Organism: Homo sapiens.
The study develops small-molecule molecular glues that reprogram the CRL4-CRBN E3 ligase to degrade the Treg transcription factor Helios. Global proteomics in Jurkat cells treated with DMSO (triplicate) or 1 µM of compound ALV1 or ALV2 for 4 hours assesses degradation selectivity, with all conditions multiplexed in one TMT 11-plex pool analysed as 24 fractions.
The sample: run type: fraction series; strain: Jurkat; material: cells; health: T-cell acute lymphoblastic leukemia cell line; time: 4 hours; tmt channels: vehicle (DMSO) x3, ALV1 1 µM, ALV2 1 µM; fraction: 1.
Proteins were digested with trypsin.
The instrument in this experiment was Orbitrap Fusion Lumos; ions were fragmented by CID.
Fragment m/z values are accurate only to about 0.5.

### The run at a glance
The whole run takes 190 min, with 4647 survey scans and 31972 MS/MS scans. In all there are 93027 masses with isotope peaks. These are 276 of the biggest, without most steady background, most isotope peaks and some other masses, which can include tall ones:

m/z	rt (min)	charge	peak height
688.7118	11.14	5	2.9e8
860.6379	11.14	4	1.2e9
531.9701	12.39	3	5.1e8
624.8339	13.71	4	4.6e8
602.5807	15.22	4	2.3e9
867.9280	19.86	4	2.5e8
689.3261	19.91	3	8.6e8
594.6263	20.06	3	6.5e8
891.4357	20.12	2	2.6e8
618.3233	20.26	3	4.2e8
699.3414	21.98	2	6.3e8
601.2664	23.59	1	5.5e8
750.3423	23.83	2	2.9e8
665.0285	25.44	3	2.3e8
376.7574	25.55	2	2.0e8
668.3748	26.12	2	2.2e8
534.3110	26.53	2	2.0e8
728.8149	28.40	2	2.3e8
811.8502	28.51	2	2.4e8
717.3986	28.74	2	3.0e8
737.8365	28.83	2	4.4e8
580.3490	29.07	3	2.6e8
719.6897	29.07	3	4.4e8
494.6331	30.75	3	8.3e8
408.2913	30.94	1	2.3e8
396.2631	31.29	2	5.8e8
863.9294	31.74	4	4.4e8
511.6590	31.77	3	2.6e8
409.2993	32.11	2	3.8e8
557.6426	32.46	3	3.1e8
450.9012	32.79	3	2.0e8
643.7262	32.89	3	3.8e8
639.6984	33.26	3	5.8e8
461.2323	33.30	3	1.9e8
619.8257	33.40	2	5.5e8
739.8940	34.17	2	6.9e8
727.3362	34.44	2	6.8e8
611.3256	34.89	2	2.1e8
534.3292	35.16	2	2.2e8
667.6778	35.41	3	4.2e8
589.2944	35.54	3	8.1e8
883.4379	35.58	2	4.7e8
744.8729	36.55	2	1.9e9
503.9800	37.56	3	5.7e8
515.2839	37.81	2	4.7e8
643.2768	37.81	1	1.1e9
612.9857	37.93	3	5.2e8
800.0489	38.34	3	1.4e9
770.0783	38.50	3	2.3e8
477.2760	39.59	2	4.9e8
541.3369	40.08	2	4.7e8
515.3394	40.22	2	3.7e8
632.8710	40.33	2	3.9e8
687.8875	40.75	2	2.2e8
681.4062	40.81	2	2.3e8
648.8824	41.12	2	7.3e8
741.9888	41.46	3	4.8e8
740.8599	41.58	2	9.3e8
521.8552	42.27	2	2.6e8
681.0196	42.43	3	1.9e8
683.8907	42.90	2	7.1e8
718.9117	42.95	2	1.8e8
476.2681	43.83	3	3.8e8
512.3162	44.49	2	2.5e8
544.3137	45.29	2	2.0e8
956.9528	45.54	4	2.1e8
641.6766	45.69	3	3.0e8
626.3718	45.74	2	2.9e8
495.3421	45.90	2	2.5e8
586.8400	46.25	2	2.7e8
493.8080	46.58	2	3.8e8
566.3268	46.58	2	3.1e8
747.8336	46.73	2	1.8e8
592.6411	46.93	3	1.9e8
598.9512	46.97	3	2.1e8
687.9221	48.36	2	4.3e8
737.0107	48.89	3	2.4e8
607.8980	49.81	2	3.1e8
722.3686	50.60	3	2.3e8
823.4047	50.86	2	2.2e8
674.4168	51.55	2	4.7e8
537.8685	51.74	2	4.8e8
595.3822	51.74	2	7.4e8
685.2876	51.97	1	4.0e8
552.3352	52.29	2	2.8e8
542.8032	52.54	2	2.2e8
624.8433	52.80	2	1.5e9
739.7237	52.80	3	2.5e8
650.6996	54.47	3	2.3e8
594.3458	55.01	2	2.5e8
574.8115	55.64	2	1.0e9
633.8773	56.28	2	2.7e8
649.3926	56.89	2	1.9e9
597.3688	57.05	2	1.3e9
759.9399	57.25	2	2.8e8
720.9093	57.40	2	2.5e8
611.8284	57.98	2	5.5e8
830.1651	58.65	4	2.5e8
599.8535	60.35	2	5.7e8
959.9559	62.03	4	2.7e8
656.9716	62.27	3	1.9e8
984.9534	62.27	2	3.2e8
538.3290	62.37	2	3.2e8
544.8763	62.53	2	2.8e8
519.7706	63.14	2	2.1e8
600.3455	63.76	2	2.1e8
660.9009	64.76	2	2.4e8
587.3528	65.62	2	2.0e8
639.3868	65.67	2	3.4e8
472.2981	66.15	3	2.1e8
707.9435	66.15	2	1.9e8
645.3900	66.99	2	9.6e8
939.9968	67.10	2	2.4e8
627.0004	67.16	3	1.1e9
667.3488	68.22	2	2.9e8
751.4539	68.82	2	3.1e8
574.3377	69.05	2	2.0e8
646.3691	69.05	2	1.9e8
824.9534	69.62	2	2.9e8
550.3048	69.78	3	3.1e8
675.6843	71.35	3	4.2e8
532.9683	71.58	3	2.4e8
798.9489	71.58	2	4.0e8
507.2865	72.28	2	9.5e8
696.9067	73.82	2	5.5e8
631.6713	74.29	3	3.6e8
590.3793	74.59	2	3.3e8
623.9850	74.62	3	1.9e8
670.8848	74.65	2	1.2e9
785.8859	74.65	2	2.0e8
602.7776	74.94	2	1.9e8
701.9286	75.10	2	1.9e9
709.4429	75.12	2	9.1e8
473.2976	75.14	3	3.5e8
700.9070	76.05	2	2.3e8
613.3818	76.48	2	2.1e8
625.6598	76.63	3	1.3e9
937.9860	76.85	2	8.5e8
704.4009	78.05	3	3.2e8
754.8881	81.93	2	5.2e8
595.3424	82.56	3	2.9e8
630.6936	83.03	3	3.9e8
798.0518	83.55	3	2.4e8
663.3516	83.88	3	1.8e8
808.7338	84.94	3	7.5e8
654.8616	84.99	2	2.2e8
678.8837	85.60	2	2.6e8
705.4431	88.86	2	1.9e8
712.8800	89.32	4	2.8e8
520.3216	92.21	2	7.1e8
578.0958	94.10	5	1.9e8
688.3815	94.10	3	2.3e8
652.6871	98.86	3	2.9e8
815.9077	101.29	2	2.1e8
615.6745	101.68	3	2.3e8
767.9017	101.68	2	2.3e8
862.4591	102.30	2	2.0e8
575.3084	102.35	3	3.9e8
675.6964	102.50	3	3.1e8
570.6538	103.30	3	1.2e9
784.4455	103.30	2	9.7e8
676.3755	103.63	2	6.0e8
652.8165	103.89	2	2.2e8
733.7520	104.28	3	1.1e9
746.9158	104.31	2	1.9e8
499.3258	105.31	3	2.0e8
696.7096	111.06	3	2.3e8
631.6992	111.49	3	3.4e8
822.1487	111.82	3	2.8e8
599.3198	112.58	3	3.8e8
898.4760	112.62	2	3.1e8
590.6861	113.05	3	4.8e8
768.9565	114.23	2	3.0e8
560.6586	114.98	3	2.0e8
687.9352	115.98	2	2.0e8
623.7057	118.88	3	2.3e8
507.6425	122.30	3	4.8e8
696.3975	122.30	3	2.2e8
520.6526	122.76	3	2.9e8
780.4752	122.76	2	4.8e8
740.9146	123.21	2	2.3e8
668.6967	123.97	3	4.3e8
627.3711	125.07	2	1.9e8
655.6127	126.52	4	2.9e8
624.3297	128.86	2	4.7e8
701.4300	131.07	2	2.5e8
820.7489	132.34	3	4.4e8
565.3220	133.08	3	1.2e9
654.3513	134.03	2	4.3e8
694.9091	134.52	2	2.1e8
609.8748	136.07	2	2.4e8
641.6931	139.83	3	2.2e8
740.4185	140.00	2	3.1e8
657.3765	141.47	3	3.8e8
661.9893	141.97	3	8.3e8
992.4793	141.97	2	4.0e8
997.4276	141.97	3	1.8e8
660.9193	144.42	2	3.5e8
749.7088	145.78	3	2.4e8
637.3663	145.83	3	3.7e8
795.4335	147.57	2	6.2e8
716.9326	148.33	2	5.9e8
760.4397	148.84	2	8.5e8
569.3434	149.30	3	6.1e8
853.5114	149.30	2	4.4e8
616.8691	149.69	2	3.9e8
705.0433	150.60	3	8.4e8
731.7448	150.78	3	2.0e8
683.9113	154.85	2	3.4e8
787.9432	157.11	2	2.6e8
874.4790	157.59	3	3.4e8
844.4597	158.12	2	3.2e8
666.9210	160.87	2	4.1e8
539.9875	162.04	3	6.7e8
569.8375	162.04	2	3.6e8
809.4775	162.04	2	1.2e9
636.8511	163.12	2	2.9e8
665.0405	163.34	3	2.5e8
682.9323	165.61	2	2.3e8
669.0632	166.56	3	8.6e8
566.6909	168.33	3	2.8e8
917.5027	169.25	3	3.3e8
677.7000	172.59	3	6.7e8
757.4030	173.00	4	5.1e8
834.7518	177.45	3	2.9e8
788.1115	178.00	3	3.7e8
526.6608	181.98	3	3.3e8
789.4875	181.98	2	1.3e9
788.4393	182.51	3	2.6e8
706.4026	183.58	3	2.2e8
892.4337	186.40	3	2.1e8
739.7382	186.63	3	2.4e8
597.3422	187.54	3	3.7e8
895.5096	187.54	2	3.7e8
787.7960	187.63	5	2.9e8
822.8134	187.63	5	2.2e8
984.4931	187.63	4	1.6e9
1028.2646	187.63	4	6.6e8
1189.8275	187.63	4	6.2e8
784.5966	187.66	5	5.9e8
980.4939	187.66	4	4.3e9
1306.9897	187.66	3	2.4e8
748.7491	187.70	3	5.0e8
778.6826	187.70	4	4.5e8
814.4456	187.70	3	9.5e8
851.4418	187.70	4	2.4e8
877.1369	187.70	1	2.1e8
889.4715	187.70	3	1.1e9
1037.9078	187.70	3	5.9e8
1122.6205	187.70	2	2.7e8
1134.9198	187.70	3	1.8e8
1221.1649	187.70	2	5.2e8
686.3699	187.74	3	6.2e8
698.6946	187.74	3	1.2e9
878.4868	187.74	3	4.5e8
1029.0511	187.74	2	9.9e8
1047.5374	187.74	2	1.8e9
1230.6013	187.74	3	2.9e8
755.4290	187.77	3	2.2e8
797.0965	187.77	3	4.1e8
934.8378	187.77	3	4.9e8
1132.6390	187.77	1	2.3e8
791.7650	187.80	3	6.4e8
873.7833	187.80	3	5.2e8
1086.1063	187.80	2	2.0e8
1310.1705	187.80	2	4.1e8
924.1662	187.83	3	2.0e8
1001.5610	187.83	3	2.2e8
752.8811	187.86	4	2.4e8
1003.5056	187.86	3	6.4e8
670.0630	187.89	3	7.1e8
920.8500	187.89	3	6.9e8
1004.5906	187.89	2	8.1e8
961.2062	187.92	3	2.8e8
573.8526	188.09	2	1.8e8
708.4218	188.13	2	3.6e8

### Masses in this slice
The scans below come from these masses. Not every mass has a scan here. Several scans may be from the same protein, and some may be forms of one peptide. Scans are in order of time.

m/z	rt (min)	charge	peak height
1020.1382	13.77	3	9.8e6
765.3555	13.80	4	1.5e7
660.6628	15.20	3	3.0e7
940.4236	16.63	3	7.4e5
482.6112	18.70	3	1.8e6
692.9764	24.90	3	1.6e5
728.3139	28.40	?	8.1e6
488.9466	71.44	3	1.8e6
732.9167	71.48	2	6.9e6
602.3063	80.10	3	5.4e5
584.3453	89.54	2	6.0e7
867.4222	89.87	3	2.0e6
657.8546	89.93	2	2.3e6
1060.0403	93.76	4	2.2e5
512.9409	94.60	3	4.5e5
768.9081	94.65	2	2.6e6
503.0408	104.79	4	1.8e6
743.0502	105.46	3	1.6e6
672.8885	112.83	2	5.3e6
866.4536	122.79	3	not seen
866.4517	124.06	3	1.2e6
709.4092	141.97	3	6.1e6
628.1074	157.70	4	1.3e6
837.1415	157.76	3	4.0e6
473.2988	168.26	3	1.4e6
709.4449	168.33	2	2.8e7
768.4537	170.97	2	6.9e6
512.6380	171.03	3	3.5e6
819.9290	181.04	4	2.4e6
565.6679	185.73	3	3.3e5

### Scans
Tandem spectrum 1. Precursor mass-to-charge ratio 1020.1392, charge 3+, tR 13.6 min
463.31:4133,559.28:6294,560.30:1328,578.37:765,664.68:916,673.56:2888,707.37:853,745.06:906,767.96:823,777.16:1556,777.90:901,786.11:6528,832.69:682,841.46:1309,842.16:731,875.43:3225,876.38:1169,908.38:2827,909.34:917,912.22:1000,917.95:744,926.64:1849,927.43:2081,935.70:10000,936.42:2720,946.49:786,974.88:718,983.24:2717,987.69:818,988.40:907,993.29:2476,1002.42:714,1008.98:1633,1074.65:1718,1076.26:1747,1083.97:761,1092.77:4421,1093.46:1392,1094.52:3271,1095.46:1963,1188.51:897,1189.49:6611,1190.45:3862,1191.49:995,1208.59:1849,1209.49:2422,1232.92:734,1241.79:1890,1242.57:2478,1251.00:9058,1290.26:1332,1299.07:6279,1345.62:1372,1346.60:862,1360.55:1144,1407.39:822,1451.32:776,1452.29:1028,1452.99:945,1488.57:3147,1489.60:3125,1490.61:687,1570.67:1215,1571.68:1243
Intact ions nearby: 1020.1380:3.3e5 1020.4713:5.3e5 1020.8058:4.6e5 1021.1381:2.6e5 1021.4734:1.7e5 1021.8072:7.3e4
Identified fragments: 463.31 (y2+); 559.28 (b3+); 578.37 (y3+); 673.56 (y10++ or b5+); 707.37 (y4+); 745.06 (b13++); 786.11 (y12++); 875.43 (b7+); 876.38 (b7+ iso1); 908.38 (y6+); 909.34 (y6+ iso1); 935.70 (y15++); 946.49 (b8+); 983.24 (b17++); 993.29 (y16++); 1002.42 (b18-H2O++); 1074.65 (b9+); 1076.26 (b19++); 1092.77 (y18++); 1094.52 (y8+); 1095.46 (y8+ iso1); 1189.49 (b10+); 1190.45 (b10+ iso1); 1208.59 (y9+); 1251.00 (y22++); 1345.62 (y10+); 1346.60 (y10+ iso1); 1360.55 (b12+); 1488.57 (b13+); 1489.60 (b13+ iso1); 1570.67 (y12+); 1571.68 (y12+ iso1)
Putative IDs:
* (tmt)-TLN(deam)GGSDAQDGNQPQHNGESNEDSK(tmt) (fairly high, 90%)
Source protein: PC4 and SFRS1-interacting protein (PSIP1, O75475)

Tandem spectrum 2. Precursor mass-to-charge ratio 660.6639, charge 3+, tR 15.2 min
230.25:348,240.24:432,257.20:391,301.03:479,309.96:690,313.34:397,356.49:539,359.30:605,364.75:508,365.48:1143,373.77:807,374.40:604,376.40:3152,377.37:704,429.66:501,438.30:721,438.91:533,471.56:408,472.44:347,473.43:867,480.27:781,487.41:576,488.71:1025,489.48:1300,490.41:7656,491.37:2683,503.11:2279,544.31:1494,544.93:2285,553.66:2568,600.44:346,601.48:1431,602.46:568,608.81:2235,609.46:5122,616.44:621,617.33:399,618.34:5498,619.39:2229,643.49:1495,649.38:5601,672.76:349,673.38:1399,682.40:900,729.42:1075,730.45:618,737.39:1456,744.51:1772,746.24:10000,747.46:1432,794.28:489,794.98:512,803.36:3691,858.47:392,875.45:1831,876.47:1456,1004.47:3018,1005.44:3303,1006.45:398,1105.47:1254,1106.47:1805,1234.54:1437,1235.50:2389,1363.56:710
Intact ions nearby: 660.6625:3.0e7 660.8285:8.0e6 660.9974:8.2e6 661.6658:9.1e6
Identified fragments: 359.30 (y1-NH3+); 373.77 (y4++); 376.40 (y1+); 377.37 (y1+ iso1); 487.41 (b2+); 488.71 (y6++); 490.41 (y2+); 491.37 (y2+ iso1); 503.11 (b6++); 544.31 (b7-H2O++ or y7-H2O++); 553.66 (y7++ or b7++); 600.44 (y3-H2O+); 608.81 (b8-H2O++); 616.44 (b3+); 618.34 (y3+); 619.39 (y3+ iso1); 729.42 (y4-NH3+); 730.45 (y4-NH3+ iso1); 744.51 (b4+); 746.24 (b10++); 875.45 (y5+ or b5+); 1004.47 (b6+); 1105.47 (b7+); 1234.54 (b8+)
Putative IDs:
* (tmt)-QEEQMETEQQNK(tmt) (high, 99%)
Source protein: PC4 and SFRS1-interacting protein (PSIP1, O75475)

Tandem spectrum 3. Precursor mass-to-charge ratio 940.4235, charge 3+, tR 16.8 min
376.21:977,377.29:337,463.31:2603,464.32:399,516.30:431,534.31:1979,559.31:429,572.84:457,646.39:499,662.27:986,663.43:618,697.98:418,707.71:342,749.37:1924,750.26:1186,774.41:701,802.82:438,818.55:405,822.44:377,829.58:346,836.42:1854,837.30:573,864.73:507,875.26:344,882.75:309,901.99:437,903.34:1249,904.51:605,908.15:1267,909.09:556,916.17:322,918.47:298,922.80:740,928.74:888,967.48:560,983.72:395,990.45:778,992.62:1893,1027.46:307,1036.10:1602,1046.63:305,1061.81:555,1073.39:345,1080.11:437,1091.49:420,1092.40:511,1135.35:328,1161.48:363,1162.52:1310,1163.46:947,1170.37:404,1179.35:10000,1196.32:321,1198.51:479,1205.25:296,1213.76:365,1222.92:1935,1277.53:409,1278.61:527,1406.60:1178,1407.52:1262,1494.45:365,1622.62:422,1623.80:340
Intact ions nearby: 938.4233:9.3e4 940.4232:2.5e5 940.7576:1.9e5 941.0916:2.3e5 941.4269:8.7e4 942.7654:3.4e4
Identified fragments: 376.21 (y1+); 377.29 (y1+ iso1); 463.31 (y2+); 464.32 (y2+ iso1); 516.30 (y3-H2O+); 534.31 (y3+); 559.31 (b3+); 646.39 (b4+); 662.27 (y4+); 749.37 (y5+); 750.26 (y5+ iso1); 774.41 (b5+); 802.82 (b13-H2O++); 836.42 (y6+); 837.30 (y6+ iso1); 903.34 (b6+); 904.51 (b6+ iso1); 967.48 (y7+); 990.45 (b7+); 992.62 (b16++); 1036.10 (b17++); 1073.39 (b8-H2O+); 1091.49 (b8+); 1162.52 (b9+); 1163.46 (b9+ iso1); 1179.35 (b20++); 1222.92 (b21++); 1277.53 (b10+); 1406.60 (b11+); 1407.52 (b11+ iso1); 1622.62 (b13+); 1623.80 (b13+ iso1)
Putative IDs:
* (tmt)-SQNSQESTADESEDDMSSQASK(tmt) (high, 99%)
Source protein: Fanconi anemia group D2 protein (FANCD2, Q9BXW9)

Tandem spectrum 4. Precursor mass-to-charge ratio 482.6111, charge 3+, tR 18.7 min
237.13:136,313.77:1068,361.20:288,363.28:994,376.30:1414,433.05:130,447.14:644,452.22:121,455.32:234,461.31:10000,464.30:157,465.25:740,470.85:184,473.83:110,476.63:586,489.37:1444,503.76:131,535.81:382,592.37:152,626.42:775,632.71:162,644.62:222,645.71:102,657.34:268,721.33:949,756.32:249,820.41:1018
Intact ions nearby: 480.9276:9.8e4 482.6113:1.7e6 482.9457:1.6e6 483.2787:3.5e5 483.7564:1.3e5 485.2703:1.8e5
Identified fragments: 313.77 (y3++); 361.20 (b4++); 363.28 (y4++); 376.30 (y1+); 476.63 (prec-H2O+++); 489.37 (y2+); 535.81 (b7++); 626.42 (y3+); 721.33 (b4+); 820.41 (b5+)
Putative IDs:
* (tmt)-SM(ox)QEVHIK(tmt) (high, 99%)
Source protein: Zinc finger CCCH domain-containing protein 11A (ZC3H11A, O75152)

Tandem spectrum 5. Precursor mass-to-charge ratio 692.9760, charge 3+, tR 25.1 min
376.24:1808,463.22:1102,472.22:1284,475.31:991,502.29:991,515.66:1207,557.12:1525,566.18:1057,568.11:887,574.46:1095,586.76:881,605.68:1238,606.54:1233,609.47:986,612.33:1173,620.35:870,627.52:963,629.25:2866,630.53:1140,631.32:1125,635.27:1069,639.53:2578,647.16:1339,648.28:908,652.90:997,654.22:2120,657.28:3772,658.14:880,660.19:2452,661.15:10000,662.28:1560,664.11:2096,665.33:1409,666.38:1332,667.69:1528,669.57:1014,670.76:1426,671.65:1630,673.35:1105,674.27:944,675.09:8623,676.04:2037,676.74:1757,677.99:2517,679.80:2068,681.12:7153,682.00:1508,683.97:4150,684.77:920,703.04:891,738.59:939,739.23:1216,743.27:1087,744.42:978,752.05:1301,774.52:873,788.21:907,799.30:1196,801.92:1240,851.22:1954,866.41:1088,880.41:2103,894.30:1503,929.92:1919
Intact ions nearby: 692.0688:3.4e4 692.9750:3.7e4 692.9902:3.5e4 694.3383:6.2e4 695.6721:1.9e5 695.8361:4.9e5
Identified fragments: 502.29 (y4+); 566.18 (b8++); 799.30 (y7+)
Putative IDs:
* (tmt)-DDSHC(cam)GETFTPVPDDR (fairly high, 90%)
Source protein: Zinc finger protein 440 (ZNF440, Q8IYI8)

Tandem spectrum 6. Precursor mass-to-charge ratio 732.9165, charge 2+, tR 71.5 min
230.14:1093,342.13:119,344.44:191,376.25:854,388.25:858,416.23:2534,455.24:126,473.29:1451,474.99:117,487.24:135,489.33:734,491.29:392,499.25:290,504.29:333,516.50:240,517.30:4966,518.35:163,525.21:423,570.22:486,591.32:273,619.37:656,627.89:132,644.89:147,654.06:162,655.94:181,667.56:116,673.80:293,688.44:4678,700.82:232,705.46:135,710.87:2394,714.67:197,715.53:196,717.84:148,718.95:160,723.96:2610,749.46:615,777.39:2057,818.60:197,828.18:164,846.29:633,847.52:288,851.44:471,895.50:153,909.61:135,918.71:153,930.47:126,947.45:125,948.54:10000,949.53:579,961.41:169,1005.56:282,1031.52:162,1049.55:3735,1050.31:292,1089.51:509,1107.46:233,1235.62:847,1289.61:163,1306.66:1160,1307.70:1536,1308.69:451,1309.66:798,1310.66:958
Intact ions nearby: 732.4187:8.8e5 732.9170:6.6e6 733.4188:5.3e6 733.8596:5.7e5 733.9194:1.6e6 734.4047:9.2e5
Identified fragments: 376.25 (y1+); 388.25 (a1+); 416.23 (b1+); 489.33 (a2+); 499.25 (b2-H2O+); 504.29 (y2+); 517.30 (b2+); 518.35 (b2+ iso1); 525.21 (y7++); 591.32 (y3+); 688.44 (y4+); 723.96 (prec-H2O++); 749.46 (a4+); 777.39 (b4+); 851.44 (y5+); 948.54 (y6+); 949.53 (y6+ iso1); 1049.55 (y7+); 1089.51 (b7+)
Putative IDs:
* (tmt)-WTPYPSQK(tmt) (high, 99%)
Source protein: Zinc finger protein 106 (ZNF106, Q9H2Y7)

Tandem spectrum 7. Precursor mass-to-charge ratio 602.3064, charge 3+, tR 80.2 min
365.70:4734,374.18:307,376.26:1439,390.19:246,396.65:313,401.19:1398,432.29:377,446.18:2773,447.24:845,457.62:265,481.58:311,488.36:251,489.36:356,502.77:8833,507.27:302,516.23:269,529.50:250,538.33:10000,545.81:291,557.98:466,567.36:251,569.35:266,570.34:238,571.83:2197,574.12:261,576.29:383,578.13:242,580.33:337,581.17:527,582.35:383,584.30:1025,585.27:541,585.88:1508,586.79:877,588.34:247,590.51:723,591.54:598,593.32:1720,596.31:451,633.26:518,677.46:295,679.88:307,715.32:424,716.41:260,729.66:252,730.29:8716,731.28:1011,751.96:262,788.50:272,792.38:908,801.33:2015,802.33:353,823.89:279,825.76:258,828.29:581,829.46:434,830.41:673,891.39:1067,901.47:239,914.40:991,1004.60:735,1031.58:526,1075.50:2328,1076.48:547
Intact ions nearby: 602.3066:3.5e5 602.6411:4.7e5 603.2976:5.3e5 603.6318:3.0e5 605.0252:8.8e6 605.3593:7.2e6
Identified fragments: 365.70 (y8++); 374.18 (a2+); 390.19 (y4+); 401.19 (y9++); 446.18 (b6++); 502.77 (b7++); 507.27 (y11++); 538.33 (b8++); 576.29 (y6+); 633.26 (y7+); 730.29 (y8+); 731.28 (y8+ iso1); 792.38 (b5+); 801.33 (y9+); 802.33 (y9+ iso1); 891.39 (b6+); 914.40 (y10+); 1004.60 (b7+); 1075.50 (b8+); 1076.48 (b8+ iso1)
Putative IDs:
* (tmt)-DGFQDVLAPGEGSAGR (high, 99%)
Source protein: Patatin-like phospholipase domain-containing protein 6 (PNPLA6, Q8IY17)

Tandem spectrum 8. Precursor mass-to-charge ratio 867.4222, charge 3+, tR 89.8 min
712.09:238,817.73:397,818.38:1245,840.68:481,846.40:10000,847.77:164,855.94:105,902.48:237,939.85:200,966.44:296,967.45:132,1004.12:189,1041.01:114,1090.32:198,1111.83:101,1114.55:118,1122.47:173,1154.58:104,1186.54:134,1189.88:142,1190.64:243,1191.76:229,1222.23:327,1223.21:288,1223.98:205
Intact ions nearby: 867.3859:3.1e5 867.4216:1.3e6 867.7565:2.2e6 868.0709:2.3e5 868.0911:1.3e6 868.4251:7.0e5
Identified fragments: 712.09 (b9++); 818.38 (b11++); 966.44 (y6+); 967.45 (y6+ iso1)
Putative IDs:
* (tmt)-QYSSYNFFRPDNEEAM(ox)K(tmt) (fairly high, 90%)
Source protein: 6-phosphofructo-2-kinase/fructose-2,6-bisphosphatase 3 (PFKFB3, Q16875)

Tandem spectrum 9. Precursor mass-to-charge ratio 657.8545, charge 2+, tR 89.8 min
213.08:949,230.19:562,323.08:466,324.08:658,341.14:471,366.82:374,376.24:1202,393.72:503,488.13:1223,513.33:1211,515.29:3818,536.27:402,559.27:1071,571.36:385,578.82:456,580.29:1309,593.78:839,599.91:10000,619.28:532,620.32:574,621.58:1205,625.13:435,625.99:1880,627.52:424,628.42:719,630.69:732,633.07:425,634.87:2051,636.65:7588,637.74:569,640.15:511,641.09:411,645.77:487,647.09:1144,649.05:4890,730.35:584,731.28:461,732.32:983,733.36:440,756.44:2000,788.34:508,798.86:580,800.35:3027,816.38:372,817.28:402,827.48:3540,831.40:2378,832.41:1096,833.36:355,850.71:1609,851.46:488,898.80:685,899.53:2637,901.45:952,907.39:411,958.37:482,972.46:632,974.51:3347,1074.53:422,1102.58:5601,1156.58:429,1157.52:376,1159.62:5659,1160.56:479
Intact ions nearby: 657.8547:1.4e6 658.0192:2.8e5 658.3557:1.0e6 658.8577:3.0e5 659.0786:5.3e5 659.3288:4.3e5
Identified fragments: 213.08 (y2+); 323.08 (y3-H2O+); 324.08 (y3-NH3+); 341.14 (y3+); 488.13 (y4+); 515.29 (b3+); 559.27 (y5+); 628.42 (b4+); 649.05 (prec-H2O++); 756.44 (b5+); 800.35 (y7+); 827.48 (b6+); 972.46 (y9+); 974.51 (b7+); 1102.58 (b8+); 1159.62 (b9+); 1160.56 (b9+ iso1)
Putative IDs:
* (tmt)-IGDLQAFQGH (high, 99%)
Source protein: Amino acid transporter heavy chain SLC3A2 (SLC3A2, P08195)

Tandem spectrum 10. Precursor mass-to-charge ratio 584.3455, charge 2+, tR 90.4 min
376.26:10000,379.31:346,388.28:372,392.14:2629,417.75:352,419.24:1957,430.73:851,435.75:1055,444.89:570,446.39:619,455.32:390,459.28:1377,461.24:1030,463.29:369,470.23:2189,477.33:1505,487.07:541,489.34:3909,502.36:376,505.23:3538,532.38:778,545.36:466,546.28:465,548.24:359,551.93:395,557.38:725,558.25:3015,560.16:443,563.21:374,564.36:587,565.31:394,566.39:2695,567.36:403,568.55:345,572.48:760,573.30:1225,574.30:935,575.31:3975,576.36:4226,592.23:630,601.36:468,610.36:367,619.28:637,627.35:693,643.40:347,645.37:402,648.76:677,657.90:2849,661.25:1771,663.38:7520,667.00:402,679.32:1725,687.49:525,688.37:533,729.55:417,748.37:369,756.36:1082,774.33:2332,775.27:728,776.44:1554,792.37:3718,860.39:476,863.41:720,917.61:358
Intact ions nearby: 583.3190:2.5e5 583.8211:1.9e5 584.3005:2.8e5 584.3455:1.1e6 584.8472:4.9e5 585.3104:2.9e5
Identified fragments: 376.26 (y1+); 392.14 (b3+); 461.24 (y6-H2O++); 470.23 (y6++); 489.34 (y2+); 505.23 (b4+); 575.31 (prec-H2O++); 576.36 (y3+); 592.23 (b5+); 645.37 (y4-H2O+); 661.25 (b6-H2O+); 663.38 (y4+); 679.32 (b6+); 774.33 (b7-H2O+); 775.27 (b7-H2O+ iso1); 776.44 (y5+); 792.37 (b7+)
Putative IDs:
* LDYLSSLK(tmt) (high, 99%)
Source protein: Amino acid transporter heavy chain SLC3A2 (SLC3A2, P08195)

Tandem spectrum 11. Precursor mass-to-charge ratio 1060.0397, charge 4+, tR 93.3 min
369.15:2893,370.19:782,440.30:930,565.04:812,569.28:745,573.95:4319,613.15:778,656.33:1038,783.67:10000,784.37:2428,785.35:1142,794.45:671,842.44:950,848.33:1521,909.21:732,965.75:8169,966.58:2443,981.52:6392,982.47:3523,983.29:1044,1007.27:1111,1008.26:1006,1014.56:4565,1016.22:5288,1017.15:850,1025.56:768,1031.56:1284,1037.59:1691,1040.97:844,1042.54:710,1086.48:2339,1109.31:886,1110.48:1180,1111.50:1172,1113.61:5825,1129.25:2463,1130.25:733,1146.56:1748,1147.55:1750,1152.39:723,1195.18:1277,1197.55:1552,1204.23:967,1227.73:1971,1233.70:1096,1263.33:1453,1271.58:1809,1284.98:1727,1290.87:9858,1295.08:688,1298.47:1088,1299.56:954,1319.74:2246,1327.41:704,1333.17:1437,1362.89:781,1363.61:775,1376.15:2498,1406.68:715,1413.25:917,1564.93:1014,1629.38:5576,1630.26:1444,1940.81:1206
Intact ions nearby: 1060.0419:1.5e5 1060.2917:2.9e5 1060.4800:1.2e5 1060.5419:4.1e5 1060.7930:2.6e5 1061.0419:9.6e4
Identified fragments: 369.15 (y3+); 370.19 (y3+ iso1); 440.30 (y4+); 573.95 (b9++); 656.33 (y6+); 783.67 (b13++); 794.45 (b6+); 965.75 (b17++); 981.52 (y9+); 982.47 (y9+ iso1); 1016.22 (b18++); 1110.48 (y10+); 1129.25 (b20++); 1146.56 (b9+); 1195.18 (y23-H2O++); 1197.55 (y11+); 1204.23 (y23++); 1298.47 (y12+); 1299.56 (y12+ iso1); 1362.89 (b25++); 1406.68 (b26++)
Putative IDs:
* (tmt)-GGPQPQHSQPPPQPPAVTPEPVALSSQTSEPVESEAPPR (fairly high, 90%)
Source protein: Large proline-rich protein BAG6 (BAG6, P46379)

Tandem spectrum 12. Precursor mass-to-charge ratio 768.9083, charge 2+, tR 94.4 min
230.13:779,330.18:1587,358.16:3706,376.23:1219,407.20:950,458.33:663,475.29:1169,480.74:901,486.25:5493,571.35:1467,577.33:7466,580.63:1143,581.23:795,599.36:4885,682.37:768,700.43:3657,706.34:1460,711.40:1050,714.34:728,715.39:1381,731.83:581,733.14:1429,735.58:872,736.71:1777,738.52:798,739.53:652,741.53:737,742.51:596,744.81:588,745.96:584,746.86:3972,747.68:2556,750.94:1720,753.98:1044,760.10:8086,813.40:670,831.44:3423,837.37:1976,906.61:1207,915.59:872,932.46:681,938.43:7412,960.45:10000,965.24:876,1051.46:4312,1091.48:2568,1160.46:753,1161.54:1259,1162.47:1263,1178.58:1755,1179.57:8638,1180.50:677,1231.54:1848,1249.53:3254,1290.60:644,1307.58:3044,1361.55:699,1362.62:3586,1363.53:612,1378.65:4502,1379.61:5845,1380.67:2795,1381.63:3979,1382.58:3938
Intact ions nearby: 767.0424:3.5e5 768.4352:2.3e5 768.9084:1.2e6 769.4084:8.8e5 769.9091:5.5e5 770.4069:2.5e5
Identified fragments: 330.18 (a1+); 358.16 (b1+); 458.33 (a2+); 486.25 (b2+); 571.35 (a3+); 577.33 (y5+); 599.36 (b3+); 682.37 (b4-H2O+); 700.43 (b4+); 706.34 (y6+); 760.10 (prec-H2O++); 813.40 (b5-H2O+); 831.44 (b5+); 837.37 (y7+); 932.46 (a6+); 938.43 (y8+); 960.45 (b6+); 1051.46 (y9+); 1091.48 (b7+); 1160.46 (b8-H2O+); 1161.54 (b8-NH3+ or y10-H2O+); 1162.47 (y10-NH3+); 1178.58 (b8+); 1179.57 (y10+); 1180.50 (y10+ iso1); 1231.54 (b9-H2O+); 1249.53 (b9+); 1362.62 (b10+); 1363.53 (b10+ iso1)
Putative IDs:
* (tmt)-QQITMEMSALR (high, 99%)
Source protein: Zinc finger protein 106 (ZNF106, Q9H2Y7)

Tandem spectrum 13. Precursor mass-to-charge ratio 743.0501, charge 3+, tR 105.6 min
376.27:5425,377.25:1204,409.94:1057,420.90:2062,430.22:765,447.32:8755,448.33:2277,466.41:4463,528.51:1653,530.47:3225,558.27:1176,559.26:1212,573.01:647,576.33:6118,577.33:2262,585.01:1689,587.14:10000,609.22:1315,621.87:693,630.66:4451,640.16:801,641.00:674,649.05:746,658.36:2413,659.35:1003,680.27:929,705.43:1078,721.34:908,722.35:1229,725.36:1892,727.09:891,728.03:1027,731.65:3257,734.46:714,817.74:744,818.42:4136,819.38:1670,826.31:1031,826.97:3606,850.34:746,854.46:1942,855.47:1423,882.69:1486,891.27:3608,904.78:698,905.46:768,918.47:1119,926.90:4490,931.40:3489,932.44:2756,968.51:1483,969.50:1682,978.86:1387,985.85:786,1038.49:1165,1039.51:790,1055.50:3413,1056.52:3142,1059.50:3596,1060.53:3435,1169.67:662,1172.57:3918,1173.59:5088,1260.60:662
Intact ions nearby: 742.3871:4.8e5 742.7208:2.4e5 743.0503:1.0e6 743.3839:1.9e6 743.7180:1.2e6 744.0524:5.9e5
Identified fragments: 376.27 (y1+); 377.25 (y1+ iso1); 430.22 (b2+); 447.32 (y2+); 448.33 (y2+ iso1); 528.51 (y7++); 530.47 (b7++); 558.27 (y3-H2O+); 559.26 (b3+); 576.33 (y3+); 577.33 (y3+ iso1); 585.01 (y8++); 587.14 (b8++); 630.66 (b9++); 649.05 (y9++); 658.36 (b4+); 659.35 (b4+ iso1); 705.43 (y10++); 721.34 (y4-H2O+); 722.35 (y4-NH3+); 818.42 (b5+); 819.38 (b5+ iso1); 854.46 (y5+); 891.27 (b13++); 926.90 (b14++); 931.40 (b6+); 968.51 (y6+); 1038.49 (y7-NH3+); 1039.51 (y7-NH3+ iso1); 1055.50 (y7+); 1059.50 (b7+); 1172.57 (b8+)
Putative IDs:
* (tmt)-AEEVC(cam)IQISNDYEAK(tmt) (high, 99%)
Source protein: Centrosomal protein POC5 (POC5, Q8NA72)

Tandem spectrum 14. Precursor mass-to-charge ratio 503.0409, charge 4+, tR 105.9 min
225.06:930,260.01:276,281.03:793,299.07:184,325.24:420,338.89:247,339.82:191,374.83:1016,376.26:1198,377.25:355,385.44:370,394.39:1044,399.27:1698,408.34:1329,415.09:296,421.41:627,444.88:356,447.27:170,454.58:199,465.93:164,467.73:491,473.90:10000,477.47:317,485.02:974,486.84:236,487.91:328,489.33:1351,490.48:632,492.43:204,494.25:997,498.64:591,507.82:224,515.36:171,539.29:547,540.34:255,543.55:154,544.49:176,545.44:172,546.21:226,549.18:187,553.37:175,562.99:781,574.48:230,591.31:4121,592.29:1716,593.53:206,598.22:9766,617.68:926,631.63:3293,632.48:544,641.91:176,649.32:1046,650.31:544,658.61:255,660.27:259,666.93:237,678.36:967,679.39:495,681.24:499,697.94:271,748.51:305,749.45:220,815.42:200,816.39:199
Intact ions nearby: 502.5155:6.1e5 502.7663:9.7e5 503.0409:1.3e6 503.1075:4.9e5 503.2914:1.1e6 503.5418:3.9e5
Identified fragments: 374.83 (y4++); 376.26 (y1+); 377.25 (y1+ iso1); 399.27 (y8+++ or b5-H2O++); 408.34 (b5++); 473.90 (y10+++); 489.33 (y2+); 562.99 (b8++); 591.31 (b3+); 592.29 (b3+ iso1); 598.22 (y8++); 631.63 (b9++); 649.32 (y3+); 678.36 (b4+); 679.39 (b4+ iso1); 748.51 (y4+); 815.42 (b5+)
Putative IDs:
* (tmt)-VFDSHPVLHVC(cam)LK(tmt) (high, 99%)
Source protein: Fanconi anemia group D2 protein (FANCD2, Q9BXW9)

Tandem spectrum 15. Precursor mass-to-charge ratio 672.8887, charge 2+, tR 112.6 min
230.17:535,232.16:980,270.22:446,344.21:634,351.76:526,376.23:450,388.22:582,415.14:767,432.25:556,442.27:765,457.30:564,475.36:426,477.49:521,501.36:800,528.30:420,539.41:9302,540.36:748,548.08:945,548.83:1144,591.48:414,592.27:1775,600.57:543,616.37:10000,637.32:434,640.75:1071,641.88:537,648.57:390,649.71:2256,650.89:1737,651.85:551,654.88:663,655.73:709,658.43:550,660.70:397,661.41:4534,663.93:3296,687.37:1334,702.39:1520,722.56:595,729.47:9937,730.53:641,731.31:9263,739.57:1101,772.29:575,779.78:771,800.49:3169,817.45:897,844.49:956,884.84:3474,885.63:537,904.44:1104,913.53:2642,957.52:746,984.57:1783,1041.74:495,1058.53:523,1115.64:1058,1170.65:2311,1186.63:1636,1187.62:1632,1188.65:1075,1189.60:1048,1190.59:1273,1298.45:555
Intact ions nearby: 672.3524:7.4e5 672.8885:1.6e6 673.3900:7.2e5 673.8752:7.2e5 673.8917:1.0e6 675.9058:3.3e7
Identified fragments: 344.21 (y3-NH3+); 388.22 (b2+); 415.14 (y4-NH3+); 432.25 (y4+); 501.36 (b3+); 528.30 (y5-NH3+); 616.37 (b4+); 658.43 (y6+); 663.93 (prec-H2O++); 687.37 (b5+); 729.47 (y7+); 730.53 (y7+ iso1); 800.49 (b6+); 844.49 (y8+); 913.53 (b7+); 957.52 (y9+); 984.57 (b8+); 1041.74 (b9+); 1058.53 (y10+); 1170.65 (b10+)
Putative IDs:
* (tmt)-GTLDALLAGER (high, 99%)
Source protein: EEF1A lysine methyltransferase 4 (EEF1AKMT4, P0DPD7) (or a close relative)

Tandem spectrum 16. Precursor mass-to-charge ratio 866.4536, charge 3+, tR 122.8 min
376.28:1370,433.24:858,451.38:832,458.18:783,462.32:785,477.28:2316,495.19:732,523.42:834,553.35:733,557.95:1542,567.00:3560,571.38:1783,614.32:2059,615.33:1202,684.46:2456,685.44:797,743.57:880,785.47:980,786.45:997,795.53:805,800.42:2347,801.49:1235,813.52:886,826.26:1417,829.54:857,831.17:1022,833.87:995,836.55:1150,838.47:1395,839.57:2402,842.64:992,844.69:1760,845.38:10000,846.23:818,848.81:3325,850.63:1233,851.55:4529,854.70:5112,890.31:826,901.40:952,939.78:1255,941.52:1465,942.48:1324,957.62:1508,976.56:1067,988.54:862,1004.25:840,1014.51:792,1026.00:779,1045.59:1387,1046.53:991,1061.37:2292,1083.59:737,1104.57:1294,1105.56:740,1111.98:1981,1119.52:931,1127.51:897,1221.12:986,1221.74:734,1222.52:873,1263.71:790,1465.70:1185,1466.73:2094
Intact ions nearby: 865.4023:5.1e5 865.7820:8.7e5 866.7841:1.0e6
Identified fragments: 376.28 (y1+); 451.38 (y6++); 458.18 (b2+); 477.28 (y2+); 523.42 (y8++); 553.35 (b3-H2O+); 567.00 (y9++); 571.38 (b3+); 614.32 (y3+); 684.46 (b4+); 685.44 (b4+ iso1); 743.57 (y4+); 785.47 (b5+); 800.42 (y5+); 801.49 (y5+ iso1); 848.81 (b14++); 901.40 (y6+); 941.52 (b7-H2O+); 957.62 (y16++); 988.54 (y7+); 1045.59 (y8+); 1046.53 (y8+ iso1); 1104.57 (b8-H2O+); 1105.56 (b8-H2O+ iso1); 1127.51 (y19++); 1465.70 (b11+)
Putative IDs:
* (tmt)-DLLLTSSYLS(fo)DSGSTGEHTK(tmt) (low, 55%)
* (tmt)-DLLLT(fo)SSYLSDSGSTGEHTK(tmt) (very low, 10%)
* (tmt)-DLLLTSS(fo)YLSDSGSTGEHTK(tmt) (very low, 5%)
* (tmt)-DLLLTS(fo)SYLSDSGSTGEHTK(tmt) (very low, 5%)
The fragments leave the site open.
Source protein: Amino acid transporter heavy chain SLC3A2 (SLC3A2, P08195), if the peptide is right

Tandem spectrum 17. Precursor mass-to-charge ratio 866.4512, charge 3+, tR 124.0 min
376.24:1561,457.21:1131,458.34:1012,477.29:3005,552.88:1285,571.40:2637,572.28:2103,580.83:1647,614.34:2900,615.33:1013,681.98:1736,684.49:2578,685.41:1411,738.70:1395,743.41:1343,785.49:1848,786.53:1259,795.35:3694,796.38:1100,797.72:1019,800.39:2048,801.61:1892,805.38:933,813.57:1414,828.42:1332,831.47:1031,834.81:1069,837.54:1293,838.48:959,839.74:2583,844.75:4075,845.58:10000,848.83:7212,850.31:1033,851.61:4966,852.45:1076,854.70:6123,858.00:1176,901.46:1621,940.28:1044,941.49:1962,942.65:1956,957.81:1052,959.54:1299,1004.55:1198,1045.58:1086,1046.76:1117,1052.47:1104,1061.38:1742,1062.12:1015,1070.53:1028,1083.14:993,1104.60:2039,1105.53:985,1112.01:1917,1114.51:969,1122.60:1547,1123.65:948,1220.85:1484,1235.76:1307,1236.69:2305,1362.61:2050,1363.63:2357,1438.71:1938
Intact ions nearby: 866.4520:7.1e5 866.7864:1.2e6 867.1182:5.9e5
Identified fragments: 376.24 (y1+); 477.29 (y2+); 571.40 (b3+); 580.83 (y9++); 614.34 (y3+); 615.33 (y3+ iso1); 681.98 (y11++); 684.49 (b4+); 685.41 (b4+ iso1); 743.41 (y4+); 785.49 (b5+); 800.39 (y5+); 805.38 (b13++); 848.83 (b14++); 901.46 (y6+); 941.49 (b7-H2O+); 959.54 (b7+); 1045.58 (y8+); 1070.53 (y18++); 1104.60 (b8-H2O+); 1105.53 (b8-H2O+ iso1); 1112.01 (b19++); 1122.60 (b8+); 1123.65 (b8+ iso1); 1235.76 (b9+); 1362.61 (y11+)
Putative IDs:
* (tmt)-DLLLTSSYLSDS(fo)GSTGEHTK(tmt) (medium, 70%)
* (tmt)-DLLLTSSYLS(fo)DSGSTGEHTK(tmt) (very low, 15%)
The fragments leave the site open.
Source protein: Amino acid transporter heavy chain SLC3A2 (SLC3A2, P08195)

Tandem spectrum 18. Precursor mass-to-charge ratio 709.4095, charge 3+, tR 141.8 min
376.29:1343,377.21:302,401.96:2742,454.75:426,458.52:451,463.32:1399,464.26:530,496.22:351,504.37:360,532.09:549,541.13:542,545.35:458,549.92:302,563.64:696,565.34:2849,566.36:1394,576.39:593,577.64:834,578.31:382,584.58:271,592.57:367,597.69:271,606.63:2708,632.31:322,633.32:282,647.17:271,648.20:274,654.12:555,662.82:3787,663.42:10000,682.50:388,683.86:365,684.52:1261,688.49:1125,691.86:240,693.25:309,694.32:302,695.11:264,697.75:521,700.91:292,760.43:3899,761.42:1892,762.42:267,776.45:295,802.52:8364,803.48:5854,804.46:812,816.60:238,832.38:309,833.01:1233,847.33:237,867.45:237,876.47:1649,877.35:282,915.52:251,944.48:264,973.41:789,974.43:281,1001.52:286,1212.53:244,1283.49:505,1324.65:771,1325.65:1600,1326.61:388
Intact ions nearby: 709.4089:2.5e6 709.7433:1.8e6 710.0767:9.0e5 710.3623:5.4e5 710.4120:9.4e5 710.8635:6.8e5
Identified fragments: 376.29 (y1+); 377.21 (y1+ iso1); 401.96 (y5++); 463.32 (y2+); 464.26 (y2+ iso1); 545.35 (b3+); 549.92 (b9++); 576.39 (y3+); 606.63 (b10++); 632.31 (b4+); 662.82 (b11++); 683.86 (y11++); 688.49 (y4-NH3+); 760.43 (b5+); 761.42 (b5+ iso1); 802.52 (y5+); 876.47 (b15++); 915.52 (y6+); 944.48 (b7+); 1001.52 (b8+); 1324.65 (b11+)
Putative IDs:
* (tmt)-SDISQPSGPLLPELSK(tmt) (high, 99%)
Source protein: Zinc finger protein 106 (ZNF106, Q9H2Y7)

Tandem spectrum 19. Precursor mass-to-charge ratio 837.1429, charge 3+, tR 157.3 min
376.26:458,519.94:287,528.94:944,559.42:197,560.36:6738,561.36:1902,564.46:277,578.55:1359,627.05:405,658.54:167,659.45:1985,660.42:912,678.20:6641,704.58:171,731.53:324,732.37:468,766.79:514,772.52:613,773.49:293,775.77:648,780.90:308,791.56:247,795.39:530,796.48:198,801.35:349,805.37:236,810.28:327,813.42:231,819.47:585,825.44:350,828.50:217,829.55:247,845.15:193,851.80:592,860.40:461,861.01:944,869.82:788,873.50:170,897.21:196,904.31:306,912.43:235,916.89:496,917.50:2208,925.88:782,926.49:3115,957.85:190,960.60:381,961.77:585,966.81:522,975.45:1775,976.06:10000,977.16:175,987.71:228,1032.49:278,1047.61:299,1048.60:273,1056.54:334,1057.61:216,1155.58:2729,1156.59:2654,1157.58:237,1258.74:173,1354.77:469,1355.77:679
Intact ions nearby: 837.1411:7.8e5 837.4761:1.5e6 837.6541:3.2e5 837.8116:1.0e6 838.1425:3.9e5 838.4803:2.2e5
Identified fragments: 376.26 (y1+); 528.94 (b7++); 560.36 (y3+); 561.36 (y3+ iso1); 578.55 (b8++); 627.05 (b9++); 659.45 (y4+); 660.42 (y4+ iso1); 678.20 (y11++); 772.52 (y5+); 773.49 (y5+ iso1); 904.31 (y15++); 926.49 (b15++); 960.60 (y7+); 975.45 (b16++); 1047.61 (y8+); 1056.54 (b7+); 1057.61 (b7+ iso1); 1155.58 (b8+); 1354.77 (y11+)
Putative IDs:
* (tmt)-LSSWHTDVPPISSTLVPSK(tmt) (high, 99%)
Source protein: Centrosomal protein of 97 kDa (CEP97, Q8IW35)

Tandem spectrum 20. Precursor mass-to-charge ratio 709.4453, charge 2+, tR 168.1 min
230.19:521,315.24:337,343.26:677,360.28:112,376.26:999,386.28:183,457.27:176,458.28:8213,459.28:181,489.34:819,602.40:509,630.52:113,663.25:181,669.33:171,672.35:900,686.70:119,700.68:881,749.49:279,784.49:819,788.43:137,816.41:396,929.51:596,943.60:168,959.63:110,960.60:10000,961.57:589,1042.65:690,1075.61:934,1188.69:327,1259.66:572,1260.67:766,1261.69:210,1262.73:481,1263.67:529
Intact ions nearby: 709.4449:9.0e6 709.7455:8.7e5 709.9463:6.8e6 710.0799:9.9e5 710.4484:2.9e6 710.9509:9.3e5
Identified fragments: 315.24 (a1+); 343.26 (b1+); 376.26 (y1+); 458.28 (b2+); 459.28 (b2+ iso1); 489.34 (y2+); 602.40 (y3+); 669.33 (b4+); 700.68 (prec-H2O++); 749.49 (y4+); 816.41 (b5+); 929.51 (b6+); 943.60 (y6-NH3+); 960.60 (y6+); 961.57 (y6+ iso1); 1042.65 (b7+); 1075.61 (y7+)
Putative IDs:
* (tmt)-LDPNFLLK(tmt) (high, 99%)
Source protein: Fanconi anemia group D2 protein (FANCD2, Q9BXW9)

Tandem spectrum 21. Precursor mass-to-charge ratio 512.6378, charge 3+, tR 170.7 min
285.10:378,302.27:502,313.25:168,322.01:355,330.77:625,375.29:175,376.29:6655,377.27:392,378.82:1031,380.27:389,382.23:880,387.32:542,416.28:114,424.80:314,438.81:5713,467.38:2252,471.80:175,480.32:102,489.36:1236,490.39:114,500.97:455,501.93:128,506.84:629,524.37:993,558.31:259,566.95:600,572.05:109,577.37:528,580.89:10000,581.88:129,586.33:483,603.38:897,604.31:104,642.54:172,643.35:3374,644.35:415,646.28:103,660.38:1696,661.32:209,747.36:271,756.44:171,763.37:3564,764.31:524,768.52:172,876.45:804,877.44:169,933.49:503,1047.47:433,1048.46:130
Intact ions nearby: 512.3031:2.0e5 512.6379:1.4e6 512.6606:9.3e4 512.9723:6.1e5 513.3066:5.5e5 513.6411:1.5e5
Identified fragments: 302.27 (y3++); 330.77 (y4++); 376.29 (y1+); 377.27 (y1+ iso1); 382.23 (b4++); 387.32 (y5++); 438.81 (b5++); 467.38 (b6++); 489.36 (y2+); 490.39 (y2+ iso1); 506.84 (prec-H2O+++); 524.37 (b7++); 577.37 (b3+); 580.89 (b8++); 586.33 (y3-NH3+); 603.38 (y3+); 604.31 (y3+ iso1); 643.35 (y4-NH3+); 644.35 (y4-NH3+ iso1); 660.38 (y4+); 661.32 (y4+ iso1); 763.37 (b4+); 764.31 (b4+ iso1); 876.45 (b5+); 877.44 (b5+ iso1); 933.49 (b6+); 1047.47 (b7+); 1048.46 (b7+ iso1)
Putative IDs:
* (tmt)-EAFWLGNLK(tmt) (high, 99%)
Source protein: Fanconi anemia group D2 protein (FANCD2, Q9BXW9)

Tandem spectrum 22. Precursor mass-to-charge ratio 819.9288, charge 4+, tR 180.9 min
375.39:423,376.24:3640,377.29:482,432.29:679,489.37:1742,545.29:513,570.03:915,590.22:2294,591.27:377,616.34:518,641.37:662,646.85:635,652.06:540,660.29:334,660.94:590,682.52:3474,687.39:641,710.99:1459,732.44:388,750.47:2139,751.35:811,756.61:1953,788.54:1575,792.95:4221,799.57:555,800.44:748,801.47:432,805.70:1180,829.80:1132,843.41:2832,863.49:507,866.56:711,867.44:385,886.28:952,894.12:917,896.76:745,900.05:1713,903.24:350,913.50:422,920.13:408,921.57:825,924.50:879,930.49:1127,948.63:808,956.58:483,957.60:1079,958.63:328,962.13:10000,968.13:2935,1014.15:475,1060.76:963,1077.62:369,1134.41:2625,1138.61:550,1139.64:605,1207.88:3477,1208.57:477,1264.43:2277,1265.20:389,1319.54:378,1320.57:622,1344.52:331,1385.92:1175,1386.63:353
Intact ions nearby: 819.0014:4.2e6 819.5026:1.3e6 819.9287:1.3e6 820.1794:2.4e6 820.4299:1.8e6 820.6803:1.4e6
Identified fragments: 376.24 (y1+); 377.29 (y1+ iso1); 432.29 (y5++); 489.37 (y2+); 590.22 (y3+ or b10++); 646.85 (b11++); 682.52 (b12++); 710.99 (b13++); 732.44 (y4-H2O+); 750.47 (y4+); 751.35 (y4+ iso1); 863.49 (y5+); 924.50 (b17++); 948.63 (y15-H2O++ or a8+); 957.60 (y15++); 1060.76 (b20++); 1134.41 (b21++); 1139.64 (y7-H2O+); 1207.88 (b22++); 1264.43 (b23++); 1385.92 (b25-H2O++)
Putative IDs:
* (tmt)-HVGPGVLSMANAGPNTN(deam)GSQFFIC(cam)TIK(tmt) (low, 55%)
* (tmt)-HVGPGVLSMANAGPN(deam)TNGSQFFIC(cam)TIK(tmt) (very low, 20%)
The fragments leave the site open.
Source protein: Peptidyl-prolyl cis-trans isomerase F, mitochondrial (PPIF, P30405), if the peptide is right

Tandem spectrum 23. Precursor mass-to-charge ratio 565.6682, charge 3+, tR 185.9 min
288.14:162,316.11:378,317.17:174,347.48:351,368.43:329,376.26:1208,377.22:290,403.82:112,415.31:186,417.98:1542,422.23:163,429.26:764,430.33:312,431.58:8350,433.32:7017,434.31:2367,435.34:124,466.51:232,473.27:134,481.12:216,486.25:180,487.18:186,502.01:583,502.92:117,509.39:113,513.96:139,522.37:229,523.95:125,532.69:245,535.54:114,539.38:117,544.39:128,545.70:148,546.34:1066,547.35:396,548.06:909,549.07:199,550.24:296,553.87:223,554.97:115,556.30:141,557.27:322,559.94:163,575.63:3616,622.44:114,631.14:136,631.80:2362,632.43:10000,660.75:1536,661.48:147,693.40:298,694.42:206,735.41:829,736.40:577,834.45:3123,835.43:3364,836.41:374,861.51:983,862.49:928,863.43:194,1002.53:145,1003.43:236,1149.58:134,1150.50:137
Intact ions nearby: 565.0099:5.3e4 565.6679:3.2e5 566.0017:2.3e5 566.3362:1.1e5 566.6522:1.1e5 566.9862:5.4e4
Identified fragments: 376.26 (y1+); 377.22 (y1+ iso1); 417.98 (b5++); 431.58 (y6++); 433.32 (y2+); 434.31 (y2+ iso1); 466.51 (b6++); 502.01 (b7++); 546.34 (y3+); 547.35 (y3+ iso1); 575.63 (b8++); 631.80 (b9++); 660.75 (b10++); 693.40 (y4+); 735.41 (b4+); 834.45 (b5+); 861.51 (y6+); 1002.53 (b7+); 1149.58 (b8+)
Putative IDs:
* (tmt)-DYNLVPAFLGK(tmt) (high, 99%)
Source protein: Transcriptional adapter 2-beta (TADA2B, Q86TJ2)

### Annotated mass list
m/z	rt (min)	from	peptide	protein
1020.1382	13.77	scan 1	(tmt)-TLN(deam)GGSDAQDGNQPQHNGESNEDSK(tmt)	PSIP1
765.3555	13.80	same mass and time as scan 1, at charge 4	(tmt)-TLN(deam)GGSDAQDGNQPQHNGESNEDSK(tmt)	PSIP1
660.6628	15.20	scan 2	(tmt)-QEEQMETEQQNK(tmt)	PSIP1
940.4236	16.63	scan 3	(tmt)-SQNSQESTADESEDDMSSQASK(tmt)	FANCD2
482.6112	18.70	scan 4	(tmt)-SM(ox)QEVHIK(tmt)	ZC3H11A
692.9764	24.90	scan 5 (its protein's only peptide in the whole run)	(tmt)-DDSHC(cam)GETFTPVPDDR	ZNF440 (rests on one peptide)
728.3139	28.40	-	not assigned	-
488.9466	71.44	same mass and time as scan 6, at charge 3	(tmt)-WTPYPSQK(tmt)	ZNF106
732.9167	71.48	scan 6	(tmt)-WTPYPSQK(tmt)	ZNF106
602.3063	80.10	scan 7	(tmt)-DGFQDVLAPGEGSAGR	PNPLA6
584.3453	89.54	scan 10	LDYLSSLK(tmt)	SLC3A2
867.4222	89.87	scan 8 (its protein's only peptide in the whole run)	(tmt)-QYSSYNFFRPDNEEAM(ox)K(tmt)	PFKFB3 (rests on one peptide)
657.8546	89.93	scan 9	(tmt)-IGDLQAFQGH	SLC3A2
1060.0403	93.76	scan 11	(tmt)-GGPQPQHSQPPPQPPAVTPEPVALSSQTSEPVESEAPPR	BAG6
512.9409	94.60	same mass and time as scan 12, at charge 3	(tmt)-QQITMEMSALR	ZNF106
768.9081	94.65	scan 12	(tmt)-QQITMEMSALR	ZNF106
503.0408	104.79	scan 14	(tmt)-VFDSHPVLHVC(cam)LK(tmt)	FANCD2
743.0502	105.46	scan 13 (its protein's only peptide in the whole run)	(tmt)-AEEVC(cam)IQISNDYEAK(tmt)	POC5 (rests on one peptide)
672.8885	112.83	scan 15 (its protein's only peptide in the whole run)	(tmt)-GTLDALLAGER	EEF1AKMT4 (or a close relative) (rests on one peptide)
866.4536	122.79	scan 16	(tmt)-DLLLTSSYLS(fo)DSGSTGEHTK(tmt) (uncertain)	SLC3A2, if the peptide is right
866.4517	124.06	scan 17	(tmt)-DLLLTSSYLSDS(fo)GSTGEHTK(tmt) (site uncertain)	SLC3A2
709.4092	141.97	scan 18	(tmt)-SDISQPSGPLLPELSK(tmt)	ZNF106
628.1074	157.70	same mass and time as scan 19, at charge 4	(tmt)-LSSWHTDVPPISSTLVPSK(tmt)	CEP97
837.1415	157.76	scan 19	(tmt)-LSSWHTDVPPISSTLVPSK(tmt)	CEP97
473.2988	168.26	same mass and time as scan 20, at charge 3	(tmt)-LDPNFLLK(tmt)	FANCD2
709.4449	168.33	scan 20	(tmt)-LDPNFLLK(tmt)	FANCD2
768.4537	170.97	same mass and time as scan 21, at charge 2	(tmt)-EAFWLGNLK(tmt)	FANCD2
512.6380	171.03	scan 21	(tmt)-EAFWLGNLK(tmt)	FANCD2
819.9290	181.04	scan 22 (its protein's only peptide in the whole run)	(tmt)-HVGPGVLSMANAGPNTN(deam)GSQFFIC(cam)TIK(tmt) (uncertain)	PPIF, if the peptide is right (rests on one peptide)
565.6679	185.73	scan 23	(tmt)-DYNLVPAFLGK(tmt)	TADA2B

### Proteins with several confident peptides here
- Scans 1 and 2: 2 peptides of PC4 and SFRS1-interacting protein (PSIP1, O75475). These scans cover residues 318-329 and 477-501 of its 530 residues.
- Scans 3, 14, 20 and 21: 4 peptides of Fanconi anemia group D2 protein (FANCD2, Q9BXW9). These scans cover residues 254-261, 1284-1296, 1382-1390 and 1401-1422 of its 1451 residues.
- Scans 6, 12 and 18: 3 peptides of Zinc finger protein 106 (ZNF106, Q9H2Y7). These scans cover residues 349-356, 706-721 and 1096-1106 of its 1883 residues.
- Scans 9, 10 and 17: 3 peptides of Amino acid transporter heavy chain SLC3A2 (SLC3A2, P08195). These scans cover residues 227-236, 248-255 and 397-416 of its 630 residues. Scan 16 may belong here too.